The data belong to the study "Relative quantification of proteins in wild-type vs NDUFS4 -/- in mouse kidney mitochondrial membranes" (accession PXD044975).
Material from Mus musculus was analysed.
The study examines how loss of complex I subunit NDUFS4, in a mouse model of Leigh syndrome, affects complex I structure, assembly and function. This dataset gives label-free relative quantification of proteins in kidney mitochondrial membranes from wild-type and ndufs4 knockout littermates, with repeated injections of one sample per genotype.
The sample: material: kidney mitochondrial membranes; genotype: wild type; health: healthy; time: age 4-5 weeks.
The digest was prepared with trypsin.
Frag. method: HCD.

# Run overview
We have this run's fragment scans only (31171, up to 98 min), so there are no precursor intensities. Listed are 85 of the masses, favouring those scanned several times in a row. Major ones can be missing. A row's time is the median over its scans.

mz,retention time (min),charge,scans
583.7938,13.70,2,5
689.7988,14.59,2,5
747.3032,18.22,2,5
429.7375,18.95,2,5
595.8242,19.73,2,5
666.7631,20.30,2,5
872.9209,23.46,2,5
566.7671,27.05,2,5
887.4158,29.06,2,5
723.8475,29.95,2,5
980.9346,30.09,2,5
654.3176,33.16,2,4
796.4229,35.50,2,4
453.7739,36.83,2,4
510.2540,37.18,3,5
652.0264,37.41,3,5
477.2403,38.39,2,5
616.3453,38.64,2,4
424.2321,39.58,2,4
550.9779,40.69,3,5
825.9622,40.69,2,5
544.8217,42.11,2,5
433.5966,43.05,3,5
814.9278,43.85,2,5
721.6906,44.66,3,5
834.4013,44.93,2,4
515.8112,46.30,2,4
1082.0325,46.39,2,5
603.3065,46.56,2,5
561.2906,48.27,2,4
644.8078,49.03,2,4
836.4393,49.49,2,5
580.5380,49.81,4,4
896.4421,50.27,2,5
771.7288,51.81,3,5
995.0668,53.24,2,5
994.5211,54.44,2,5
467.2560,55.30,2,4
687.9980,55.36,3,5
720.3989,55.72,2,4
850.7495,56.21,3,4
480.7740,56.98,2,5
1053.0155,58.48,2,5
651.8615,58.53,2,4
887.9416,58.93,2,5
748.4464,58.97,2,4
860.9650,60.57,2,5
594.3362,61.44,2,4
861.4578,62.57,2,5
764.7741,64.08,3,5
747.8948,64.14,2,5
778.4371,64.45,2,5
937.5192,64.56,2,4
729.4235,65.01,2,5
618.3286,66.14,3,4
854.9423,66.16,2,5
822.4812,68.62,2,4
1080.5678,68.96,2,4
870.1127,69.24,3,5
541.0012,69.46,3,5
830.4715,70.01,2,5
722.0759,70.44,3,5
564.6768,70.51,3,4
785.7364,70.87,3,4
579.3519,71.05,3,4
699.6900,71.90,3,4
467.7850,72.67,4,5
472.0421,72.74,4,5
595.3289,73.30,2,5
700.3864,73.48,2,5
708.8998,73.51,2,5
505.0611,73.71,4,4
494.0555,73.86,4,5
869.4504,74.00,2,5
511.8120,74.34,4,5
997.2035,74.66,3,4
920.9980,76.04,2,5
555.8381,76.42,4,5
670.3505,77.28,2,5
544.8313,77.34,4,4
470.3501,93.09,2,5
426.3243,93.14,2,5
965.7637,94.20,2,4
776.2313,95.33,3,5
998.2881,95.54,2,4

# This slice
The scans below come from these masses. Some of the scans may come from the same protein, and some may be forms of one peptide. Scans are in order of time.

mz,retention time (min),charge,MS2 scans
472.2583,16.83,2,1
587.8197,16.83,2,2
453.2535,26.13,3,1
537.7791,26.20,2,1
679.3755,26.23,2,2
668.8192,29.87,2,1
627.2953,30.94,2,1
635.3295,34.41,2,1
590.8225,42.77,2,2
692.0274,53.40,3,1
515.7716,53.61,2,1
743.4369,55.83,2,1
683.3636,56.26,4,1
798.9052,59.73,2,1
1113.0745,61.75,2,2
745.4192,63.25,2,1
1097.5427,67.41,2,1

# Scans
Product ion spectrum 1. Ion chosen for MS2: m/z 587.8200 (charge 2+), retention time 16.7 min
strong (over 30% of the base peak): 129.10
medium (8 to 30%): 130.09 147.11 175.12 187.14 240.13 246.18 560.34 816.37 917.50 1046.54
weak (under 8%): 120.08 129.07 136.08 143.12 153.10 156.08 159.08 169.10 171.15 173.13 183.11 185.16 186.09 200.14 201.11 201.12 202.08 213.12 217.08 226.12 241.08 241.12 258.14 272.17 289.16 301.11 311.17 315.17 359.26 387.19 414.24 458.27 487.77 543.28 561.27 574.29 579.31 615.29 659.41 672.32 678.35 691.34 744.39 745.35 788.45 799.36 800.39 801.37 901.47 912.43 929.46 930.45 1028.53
Peak assignments: 129.10 y1-18 | 130.09 y1-17 | 147.11 y1 | 240.13 b2-18 | 241.12 b2-17 | 246.18 y2 | 258.14 b2 | 315.17 internal SNL | 359.26 y3 | 387.19 b3 | 414.24 internal VSNL | 560.34 y5 | 579.31 prec-17(2+) | 615.29 b5 | 659.41 y6 | 788.45 y7 | 799.36 b7-17 | 816.37 b7 | 912.43 b8-17 | 917.50 y8 | 929.46 b8 | 1028.53 b9 | 1046.54 y9
Sequence: KEEEVSNLVK
Confidence: 0.99
Protein: Peroxisomal trans-2-enoyl-CoA reductase (Pecr, Q99MZ7)

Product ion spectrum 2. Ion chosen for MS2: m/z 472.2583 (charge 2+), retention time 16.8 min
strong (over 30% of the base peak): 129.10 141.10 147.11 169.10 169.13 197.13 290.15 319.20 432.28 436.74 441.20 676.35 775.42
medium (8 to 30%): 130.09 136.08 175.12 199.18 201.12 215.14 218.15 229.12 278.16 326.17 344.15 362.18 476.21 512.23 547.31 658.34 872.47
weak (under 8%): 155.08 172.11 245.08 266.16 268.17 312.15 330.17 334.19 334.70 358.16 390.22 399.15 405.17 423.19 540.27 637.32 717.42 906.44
Peak assignments: 129.10 y1-18 | 130.09 y1-17 | 141.10 a2 | 147.11 y1 | 169.10 b2 | 169.13 internal PV-28 | 197.13 internal PV | 201.12 y2-17 | 215.14 internal IT | 218.15 y2 | 229.12 internal VE | 245.08 internal ED | 268.17 b3 | 319.20 y3 | 326.17 internal PVE | 330.17 y6-17(2+) | 344.15 internal VED | 358.16 internal EDI | 432.28 y4 | 436.74 y8(2+) | 441.20 internal PVED | 512.23 b5 | 547.31 y5 | 658.34 y6-18 | 676.35 y6 | 775.42 y7 | 872.47 y8
Sequence: APVEDITAK
Confidence: 0.99
Protein: Peroxisomal trans-2-enoyl-CoA reductase (Pecr, Q99MZ7)

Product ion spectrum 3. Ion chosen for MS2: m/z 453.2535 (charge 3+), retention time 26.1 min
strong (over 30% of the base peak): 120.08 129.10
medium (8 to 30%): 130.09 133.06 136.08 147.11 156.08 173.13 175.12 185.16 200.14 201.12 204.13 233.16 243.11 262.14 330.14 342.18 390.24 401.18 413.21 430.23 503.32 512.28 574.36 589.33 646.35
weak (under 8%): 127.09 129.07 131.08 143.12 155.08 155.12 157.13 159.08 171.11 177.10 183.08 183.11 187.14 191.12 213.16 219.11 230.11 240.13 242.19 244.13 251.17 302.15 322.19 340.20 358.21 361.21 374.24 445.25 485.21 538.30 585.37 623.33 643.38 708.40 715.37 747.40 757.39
Peak assignments: 129.10 y1-18 | 130.09 y1-17 | 147.11 y1 | 204.13 y2 | 243.11 b2 | 342.18 b3 | 374.24 y4 | 413.21 b4 | 512.28 b5 | 589.33 y7 | 646.35 y8 | 747.40 y9
Sequence: NQVAVVTGGGTGIGK
Confidence: 0.99
Protein: Peroxisomal trans-2-enoyl-CoA reductase (Pecr, Q99MZ7)

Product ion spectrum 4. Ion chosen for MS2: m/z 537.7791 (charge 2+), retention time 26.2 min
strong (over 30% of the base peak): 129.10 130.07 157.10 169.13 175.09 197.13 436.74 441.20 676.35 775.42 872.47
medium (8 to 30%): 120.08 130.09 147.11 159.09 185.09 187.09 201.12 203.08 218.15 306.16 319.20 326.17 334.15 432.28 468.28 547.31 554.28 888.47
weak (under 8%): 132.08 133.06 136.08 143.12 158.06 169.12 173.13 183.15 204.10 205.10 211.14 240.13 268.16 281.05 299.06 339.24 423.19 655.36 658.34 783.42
Compared with scan 2, this peptide measures about 131.04 Da heavier. The peaks in common include that scan's y2, y3, y4, y5, y6, y7, y8 and y8(2+).
Peak assignments: 129.10 y1-18 | 130.09 y1-17 | 147.11 y1 | 169.13 internal PV-28 | 175.09 a2 | 197.13 internal PV | 201.12 y2-17 | 203.08 b2 | 218.15 y2 | 268.16 internal APV | 319.20 y3 | 326.17 internal PVE | 432.28 y4 | 436.74 y8(2+) | 441.20 internal PVED | 547.31 y5 | 554.28 internal PVEDI | 658.34 y6-18 | 676.35 y6 | 775.42 y7 | 872.47 y8
Sequence: MAPVEDITAK
Confidence: 0.99
Protein: Peroxisomal trans-2-enoyl-CoA reductase (Pecr, Q99MZ7)

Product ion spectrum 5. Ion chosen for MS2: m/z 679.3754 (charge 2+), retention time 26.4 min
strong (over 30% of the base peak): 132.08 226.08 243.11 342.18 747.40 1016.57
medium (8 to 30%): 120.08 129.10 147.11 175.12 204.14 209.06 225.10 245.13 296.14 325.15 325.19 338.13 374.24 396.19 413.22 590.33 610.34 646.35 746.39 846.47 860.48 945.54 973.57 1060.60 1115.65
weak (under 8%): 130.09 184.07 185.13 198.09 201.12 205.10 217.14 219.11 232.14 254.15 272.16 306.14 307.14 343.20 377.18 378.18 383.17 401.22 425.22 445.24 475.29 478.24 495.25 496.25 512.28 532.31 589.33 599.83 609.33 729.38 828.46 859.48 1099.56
The same neutral mass as scan 3, at another charge and at about the same time. The peaks in common include scan 3's b4, b5, y1, y2, y4, y7, y8 and y9.
Peak assignments: 129.10 y1-18 | 130.09 y1-17 | 147.11 y1 | 201.12 internal VT | 204.14 y2 | 225.10 b2-18 | 226.08 b2-17 | 243.11 b2 | 254.15 internal TGI-18 | 272.16 internal TGI | 325.15 b3-17 | 342.18 b3 | 374.24 y4 | 396.19 b4-17 | 413.22 b4 | 475.29 y5 | 495.25 b5-17 | 512.28 b5 | 532.31 y6 | 589.33 y7 | 646.35 y8 | 747.40 y9 | 828.46 y10-18 | 846.47 y10 | 945.54 y11 | 1016.57 y12 | 1115.65 y13
Sequence: NQVAVVTGGGTGIGK
Confidence: 0.99
Protein: Peroxisomal trans-2-enoyl-CoA reductase (Pecr, Q99MZ7)
Probable second peptide in the scan: TGHSLLHTLYGR [z=2] - 175.12 y1 | 232.14 y2 | 296.14 b3 | 383.17 b4 | 496.25 b5 | 609.33 b6 | 746.39 b7 | 859.48 y7

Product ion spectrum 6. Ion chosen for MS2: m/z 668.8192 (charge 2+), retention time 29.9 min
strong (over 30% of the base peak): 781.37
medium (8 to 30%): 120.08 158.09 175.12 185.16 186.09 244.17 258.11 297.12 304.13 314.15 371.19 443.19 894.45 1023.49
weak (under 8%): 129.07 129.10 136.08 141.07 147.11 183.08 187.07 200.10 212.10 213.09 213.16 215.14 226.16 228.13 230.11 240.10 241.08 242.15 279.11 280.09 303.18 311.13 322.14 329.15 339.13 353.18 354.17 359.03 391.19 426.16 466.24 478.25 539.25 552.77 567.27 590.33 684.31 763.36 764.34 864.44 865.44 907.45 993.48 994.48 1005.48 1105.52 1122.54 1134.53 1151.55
Peak assignments: 136.08 imm Y | 158.09 a2 | 175.12 y1 | 186.09 b2 | 200.10 internal AQ | 230.11 internal QE-28 | 240.10 internal QE-18 | 258.11 internal QE | 297.12 b3-17 | 303.18 y2 | 311.13 internal AQE-18 | 314.15 b3 | 329.15 internal AQE | 353.18 internal QEL-18 | 371.19 internal QEL | 391.19 y6(2+) | 426.16 b4-17 | 443.19 b4 | 466.24 y3 | 539.25 b5-17 | 567.27 y9-18(2+) | 684.31 y5 | 763.36 y6-18 | 764.34 y6-17 | 781.37 y6 | 894.45 y7 | 1005.48 y8-18 | 1023.49 y8 | 1134.53 y9-17 | 1151.55 y9
Sequence: NAQELPSMYQR
Confidence: 0.99
Protein: Prohibitin-2 (Phb2, O35129)

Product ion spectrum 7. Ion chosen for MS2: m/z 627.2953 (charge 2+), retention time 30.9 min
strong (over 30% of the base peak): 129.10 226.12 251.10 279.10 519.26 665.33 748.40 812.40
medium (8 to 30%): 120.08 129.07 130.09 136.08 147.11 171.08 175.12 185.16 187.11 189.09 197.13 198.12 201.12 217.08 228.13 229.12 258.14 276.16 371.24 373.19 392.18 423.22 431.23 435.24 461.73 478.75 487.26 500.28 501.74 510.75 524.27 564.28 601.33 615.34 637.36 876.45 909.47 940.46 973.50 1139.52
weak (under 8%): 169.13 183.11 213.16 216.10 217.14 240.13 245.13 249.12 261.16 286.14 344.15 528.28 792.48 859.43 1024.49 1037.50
Peak assignments: 120.08 imm F | 175.12 y1 | 189.09 a2 | 217.08 b2 | 286.14 a3 | 371.24 y3-64 | 373.19 internal PQF | 435.24 y3 | 461.73 y7-18(2+) | 487.26 y8-64(2+) | 500.28 y4-64 | 510.75 y8-17(2+) | 519.26 y8(2+) | 564.28 y4 | 601.33 y5-64 | 665.33 y5 | 748.40 y6-64 | 812.40 y6 | 876.45 y7-64 | 940.46 y7 | 973.50 y8-64 | 1037.50 y8
Sequence: TDPQFTELM[+15.9949]R
Confidence: 0.99
Protein: Citrate synthase, mitochondrial (Cs, Q9CZU6)

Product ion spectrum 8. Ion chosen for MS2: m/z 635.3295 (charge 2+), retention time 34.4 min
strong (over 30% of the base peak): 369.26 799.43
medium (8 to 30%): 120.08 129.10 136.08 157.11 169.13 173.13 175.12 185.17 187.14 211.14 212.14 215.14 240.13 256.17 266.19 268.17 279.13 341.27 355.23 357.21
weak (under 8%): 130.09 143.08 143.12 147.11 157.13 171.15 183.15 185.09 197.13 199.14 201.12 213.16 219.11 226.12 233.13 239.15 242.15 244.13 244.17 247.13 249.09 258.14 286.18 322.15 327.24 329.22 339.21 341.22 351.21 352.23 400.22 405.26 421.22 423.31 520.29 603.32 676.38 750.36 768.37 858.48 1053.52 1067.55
Peak assignments: 143.08 b2 | 247.13 y2 | 256.17 b3 | 676.38 b7 | 858.48 b9-18
Sequence: AALPSHVVTM[+15.9949]LD
Confidence: 0.35
Close rivals: something unlisted, 0.65
Protein: Citrate synthase, mitochondrial (Cs, Q9CZU6), if the peptide is right

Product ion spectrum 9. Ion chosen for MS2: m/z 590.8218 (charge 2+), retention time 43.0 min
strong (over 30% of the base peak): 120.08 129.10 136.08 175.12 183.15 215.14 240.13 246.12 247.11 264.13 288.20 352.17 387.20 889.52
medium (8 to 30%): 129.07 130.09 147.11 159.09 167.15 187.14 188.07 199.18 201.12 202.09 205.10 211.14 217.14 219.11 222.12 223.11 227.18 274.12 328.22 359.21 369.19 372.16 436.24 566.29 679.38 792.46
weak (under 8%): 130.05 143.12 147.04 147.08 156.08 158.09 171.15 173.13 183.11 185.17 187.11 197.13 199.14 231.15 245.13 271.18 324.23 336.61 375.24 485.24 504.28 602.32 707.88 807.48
Peak assignments: 136.08 imm Y | 158.09 y1-17 | 175.12 y1 | 264.13 a2 | 271.18 y2-17 | 274.12 b2-18 | 288.20 y2 | 324.23 internal PII | 372.16 b3-17 | 485.24 b4-17 | 566.29 y4 | 602.32 internal PIIYD | 679.38 y5 | 792.46 y6 | 889.52 y7
Sequence: QYPIIYDIR
Confidence: 0.99
Protein: Prohibitin-2 (Phb2, O35129)

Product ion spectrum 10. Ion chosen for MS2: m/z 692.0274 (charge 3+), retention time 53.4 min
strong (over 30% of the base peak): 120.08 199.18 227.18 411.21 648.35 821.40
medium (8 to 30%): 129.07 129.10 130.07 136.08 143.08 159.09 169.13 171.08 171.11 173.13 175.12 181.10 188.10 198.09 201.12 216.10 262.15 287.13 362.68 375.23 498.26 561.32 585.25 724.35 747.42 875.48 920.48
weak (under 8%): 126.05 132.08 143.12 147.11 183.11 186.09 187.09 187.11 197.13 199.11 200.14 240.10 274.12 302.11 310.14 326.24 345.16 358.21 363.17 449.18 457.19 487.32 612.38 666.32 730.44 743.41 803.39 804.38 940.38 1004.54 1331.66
Peak assignments: 159.09 imm W | 175.12 y1 | 199.18 a2 | 227.18 b2 | 262.15 y2 | 287.13 internal TGQ | 326.24 b3 | 358.21 y3-17 | 375.23 y3 | 457.19 internal PTEE | 561.32 y4 | 612.38 b6 | 648.35 y5 | 743.41 b7 | 747.42 y6 | 875.48 y7 | 1331.66 y11
Sequence: LLVTGQMPTEEQVSWLSR
Confidence: 0.99
Protein: Citrate synthase, mitochondrial (Cs, Q9CZU6)

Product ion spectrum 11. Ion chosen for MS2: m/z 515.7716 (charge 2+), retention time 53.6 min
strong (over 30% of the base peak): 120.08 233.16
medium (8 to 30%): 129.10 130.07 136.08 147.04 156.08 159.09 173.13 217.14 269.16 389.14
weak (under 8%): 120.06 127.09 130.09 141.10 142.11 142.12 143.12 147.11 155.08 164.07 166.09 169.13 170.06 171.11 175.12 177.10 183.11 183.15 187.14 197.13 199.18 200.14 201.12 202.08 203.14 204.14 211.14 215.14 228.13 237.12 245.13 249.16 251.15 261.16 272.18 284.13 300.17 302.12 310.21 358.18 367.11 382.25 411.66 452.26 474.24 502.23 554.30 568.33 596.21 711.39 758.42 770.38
Peak assignments: 120.08 imm F | 156.08 y1 | 159.09 imm W | 173.13 internal LS-28 | 183.11 internal LS-18 | 201.12 internal LS | 233.16 a2 | 251.15 y2-18 | 261.16 b2 | 269.16 y2 | 272.18 internal WI-28 | 300.17 internal WI | 302.12 internal DW | 382.25 y3 | 389.14 internal SDW | 502.23 internal LSDW | 568.33 y4 | 770.38 y6
Sequence: FLSDWILH
Confidence: 0.95
Protein: Dimethylglycine dehydrogenase, mitochondrial (Dmgdh, Q9DBT9)

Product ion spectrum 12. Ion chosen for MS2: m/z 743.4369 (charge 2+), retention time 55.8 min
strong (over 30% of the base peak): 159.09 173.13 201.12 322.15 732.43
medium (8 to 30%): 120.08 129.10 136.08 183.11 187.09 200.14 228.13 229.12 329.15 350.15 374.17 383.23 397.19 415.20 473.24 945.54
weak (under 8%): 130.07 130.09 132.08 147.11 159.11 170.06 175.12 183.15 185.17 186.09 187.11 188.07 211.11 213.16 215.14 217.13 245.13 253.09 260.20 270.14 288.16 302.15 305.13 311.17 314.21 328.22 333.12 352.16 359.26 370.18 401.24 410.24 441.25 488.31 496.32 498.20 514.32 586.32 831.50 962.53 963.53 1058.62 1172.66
Peak assignments: 120.08 imm F | 129.10 y1-18 | 130.09 y1-17 | 147.11 y1 | 173.13 a2 | 183.11 b2-18 | 201.12 b2 | 260.20 y2 | 311.17 internal NVP | 314.21 b3 | 359.26 y3 | 374.17 internal PFE | 410.24 b4-18 | 441.25 internal NLNV | 473.24 internal VPFE | 488.31 y4 | 586.32 internal PFEVI | 732.43 y6 | 831.50 y7 | 945.54 y8 | 1058.62 y9 | 1172.66 y10
Sequence: TVINLNVPFEVIK
Confidence: 0.99
Protein: GTP:AMP phosphotransferase AK3, mitochondrial (Ak3, Q9WTP7)

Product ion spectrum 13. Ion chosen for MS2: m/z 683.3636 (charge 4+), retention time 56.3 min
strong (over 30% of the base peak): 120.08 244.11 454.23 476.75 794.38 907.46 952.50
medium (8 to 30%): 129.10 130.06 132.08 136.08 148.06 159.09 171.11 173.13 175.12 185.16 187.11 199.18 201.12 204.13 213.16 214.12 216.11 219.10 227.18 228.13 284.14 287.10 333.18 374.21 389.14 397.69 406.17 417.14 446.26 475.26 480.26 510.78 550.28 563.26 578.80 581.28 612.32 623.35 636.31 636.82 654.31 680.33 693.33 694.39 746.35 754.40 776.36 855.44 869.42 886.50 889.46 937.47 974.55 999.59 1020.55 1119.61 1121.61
Peak assignments: 120.08 imm F | 173.13 internal SI-28 | 175.12 y1 | 185.16 internal IV-28 | 199.18 internal II-28 | 201.12 internal SI | 213.16 internal IV | 214.12 internal VN | 227.18 internal II | 228.13 internal NI | 287.10 internal NN[+0.9840]G | 374.21 y4 | 397.69 b8(2+) | 454.23 b9(2+) | 475.26 y5 | 476.75 y10(2+) | 510.78 b10(2+) | 550.28 y11(2+) | 563.26 b6-18 | 578.80 y12(2+) | 612.32 y6 | 636.31 y13(2+) | 636.82 y13(2+) isotope | 680.33 b7 | 693.33 y14(2+) | 754.40 y8 | 776.36 b8-18 | 794.38 b8 | 855.44 y9 | 889.46 b9-18 | 907.46 b9 | 952.50 y10 | 1020.55 b10 | 1119.61 b11
Sequence: EHGGSIVNIIVLLNN[+0.9840]GFPTAAHTGAAR
Confidence: 0.95
Protein: Peroxisomal trans-2-enoyl-CoA reductase (Pecr, Q99MZ7)

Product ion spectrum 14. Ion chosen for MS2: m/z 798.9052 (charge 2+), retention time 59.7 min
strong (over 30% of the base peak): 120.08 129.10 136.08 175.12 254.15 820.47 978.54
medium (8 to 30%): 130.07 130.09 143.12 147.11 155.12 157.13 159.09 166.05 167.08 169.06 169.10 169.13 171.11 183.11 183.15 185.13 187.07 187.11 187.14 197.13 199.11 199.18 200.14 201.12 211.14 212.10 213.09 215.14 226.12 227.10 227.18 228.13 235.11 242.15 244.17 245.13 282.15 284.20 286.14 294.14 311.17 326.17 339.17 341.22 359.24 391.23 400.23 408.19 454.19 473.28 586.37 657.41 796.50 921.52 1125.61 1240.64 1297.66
Peak assignments: 120.08 imm F | 136.08 imm Y | 143.12 internal GI-28 | 157.13 internal AL-28 | 169.06 b2-18 | 171.11 internal GI | 175.12 y1 | 185.13 internal AL | 187.07 b2 | 200.14 internal LN-28 | 228.13 internal LN | 235.11 internal YA | 282.15 b3-18 | 286.14 internal IGD | 339.17 b4-18 | 359.24 y3 | 454.19 b5-18 | 473.28 y4 | 586.37 y5 | 657.41 y6 | 820.47 y7 | 921.52 y8 | 978.54 y9 | 1125.61 y10 | 1240.64 y11 | 1297.66 y12
Sequence: EGIGDFGTYALNALR
Confidence: 0.99
Protein: Dimethylglycine dehydrogenase, mitochondrial (Dmgdh, Q9DBT9)

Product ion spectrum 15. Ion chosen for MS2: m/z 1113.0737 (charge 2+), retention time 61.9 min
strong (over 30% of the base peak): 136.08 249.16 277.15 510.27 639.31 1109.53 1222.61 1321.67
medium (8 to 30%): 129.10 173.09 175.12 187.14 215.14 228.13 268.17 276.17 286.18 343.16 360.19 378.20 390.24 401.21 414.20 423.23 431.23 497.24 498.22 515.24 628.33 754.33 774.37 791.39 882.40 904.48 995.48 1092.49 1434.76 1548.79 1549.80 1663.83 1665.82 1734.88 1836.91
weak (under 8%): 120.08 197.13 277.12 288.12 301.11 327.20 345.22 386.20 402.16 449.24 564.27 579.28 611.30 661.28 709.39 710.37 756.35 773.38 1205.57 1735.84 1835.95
Peak assignments: 120.08 imm F | 136.08 imm Y | 173.09 internal TA | 175.12 y1 | 187.14 internal LT-28 | 197.13 internal LT-18 | 215.14 internal LT | 228.13 internal NL | 249.16 a2 | 268.17 internal LTA-18 | 276.17 y2 | 277.15 b2 | 286.18 internal LTA | 288.12 internal TAD | 301.11 internal ADN | 327.20 internal NLV | 343.16 internal DNL | 360.19 internal YLT-18 | 378.20 internal YLT | 390.24 b3 | 401.21 internal LTAD | 402.16 internal TADN | 414.20 internal ADNL | 423.23 y3 | 449.24 internal YLTA | 510.27 y4 | 639.31 y5 | 754.33 y6 | 773.38 b7-18 | 774.37 b7-17 | 791.39 b7 | 882.40 y7 | 904.48 b8 | 995.48 y8 | 1092.49 y9-17 | 1109.53 y9 | 1222.61 y10 | 1321.67 y11 | 1434.76 y12 | 1548.79 y13 | 1549.80 y13 isotope | 1663.83 y14 | 1734.88 y15
Sequence: IYLTADNLVLNLQDESFTR
Confidence: 0.99
Protein: Prohibitin-2 (Phb2, O35129)

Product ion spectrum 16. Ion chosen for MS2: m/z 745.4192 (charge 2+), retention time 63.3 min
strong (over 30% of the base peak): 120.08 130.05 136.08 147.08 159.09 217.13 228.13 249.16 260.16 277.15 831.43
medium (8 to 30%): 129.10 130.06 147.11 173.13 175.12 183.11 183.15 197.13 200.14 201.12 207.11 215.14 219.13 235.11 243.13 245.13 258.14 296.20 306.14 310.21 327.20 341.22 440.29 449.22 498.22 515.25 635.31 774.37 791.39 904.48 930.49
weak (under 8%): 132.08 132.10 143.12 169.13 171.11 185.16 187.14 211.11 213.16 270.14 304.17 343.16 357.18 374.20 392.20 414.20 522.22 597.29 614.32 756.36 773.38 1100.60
Relative to scan 15, this peptide measures about 735.31 Da lighter. Recurring here: scan 15's b2, b7 and b8.
Peak assignments: 130.05 y1-17 | 136.08 imm Y | 147.08 y1 | 243.13 y2-17 | 249.16 a2 | 260.16 y2 | 277.15 b2 | 327.20 internal NLV | 341.22 internal LNL | 343.16 internal DNL | 357.18 y3-17 | 374.20 y3 | 414.20 internal ADNL | 440.29 internal NLVL | 773.38 b7-18 | 774.37 b7-17 | 791.39 b7 | 904.48 b8 | 1100.60 y10
Sequence: IYLTADNLVLNLQ
Confidence: 0.99
Protein: Prohibitin-2 (Phb2, O35129)

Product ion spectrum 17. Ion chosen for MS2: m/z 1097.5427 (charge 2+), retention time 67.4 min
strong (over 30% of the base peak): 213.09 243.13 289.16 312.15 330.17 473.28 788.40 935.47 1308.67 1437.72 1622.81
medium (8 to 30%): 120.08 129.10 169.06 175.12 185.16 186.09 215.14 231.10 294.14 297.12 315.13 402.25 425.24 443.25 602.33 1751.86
Peak assignments: 120.08 imm F | 175.12 y1 | 186.09 internal GQ | 213.09 b2-18 | 215.14 internal LE-28 | 231.10 b2 | 243.13 internal LE | 289.16 y3 | 297.12 internal EGQ-18 | 312.15 b3-18 | 315.13 internal EGQ | 330.17 b3 | 402.25 y4 | 425.24 b4-18 | 443.25 b4 | 473.28 y5 | 602.33 y6 | 788.40 y7 | 935.47 y8 | 1308.67 y11 | 1437.72 y12 | 1622.81 y14
Sequence: ETVLEGQEPLYFWEALGGR
Confidence: 0.99
Protein: Villin-like protein (Vill, Q91YD6)

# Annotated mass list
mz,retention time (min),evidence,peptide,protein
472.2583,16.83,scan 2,APVEDITAK,Pecr
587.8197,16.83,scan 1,KEEEVSNLVK,Pecr
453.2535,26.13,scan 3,NQVAVVTGGGTGIGK,Pecr
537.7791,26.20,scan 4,MAPVEDITAK,Pecr
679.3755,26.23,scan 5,NQVAVVTGGGTGIGK,Pecr
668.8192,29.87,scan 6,NAQELPSMYQR,Phb2
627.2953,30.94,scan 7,TDPQFTELM[+15.9949]R,Cs
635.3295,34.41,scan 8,AALPSHVVTM[+15.9949]LD (only a guess),"Cs, if the peptide is right"
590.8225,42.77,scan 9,QYPIIYDIR,Phb2
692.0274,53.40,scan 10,LLVTGQMPTEEQVSWLSR,Cs
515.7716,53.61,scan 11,FLSDWILH,Dmgdh
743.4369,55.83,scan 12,TVINLNVPFEVIK,Ak3
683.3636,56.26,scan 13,EHGGSIVNIIVLLNN[+0.9840]GFPTAAHTGAAR,Pecr
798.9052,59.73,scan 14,EGIGDFGTYALNALR,Dmgdh
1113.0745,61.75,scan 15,IYLTADNLVLNLQDESFTR,Phb2
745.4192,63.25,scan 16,IYLTADNLVLNLQ,Phb2
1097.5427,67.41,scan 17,ETVLEGQEPLYFWEALGGR,Vill

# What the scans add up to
- Scans 1, 2, 3, 4, 5 and 13: 5 peptides of Peroxisomal trans-2-enoyl-CoA reductase (Pecr, Q99MZ7). These scans cover residues 18-32, 83-92, 113-122 and 149-175 of its 303 residues.
- Scans 6, 9, 15 and 16: 4 peptides of Prohibitin-2 (Phb2, O35129). These scans cover residues 76-84, 113-123 and 271-289 of its 299 residues.
- Scans 7 and 10: 2 peptides of Citrate synthase, mitochondrial (Cs, Q9CZU6). These scans cover residues 122-139 and 247-256 of its 464 residues. Scan 8 may belong here too.
- Scans 11 and 14: 2 peptides of Dimethylglycine dehydrogenase, mitochondrial (Dmgdh, Q9DBT9). These scans cover residues 403-410 and 698-712 of its 869 residues.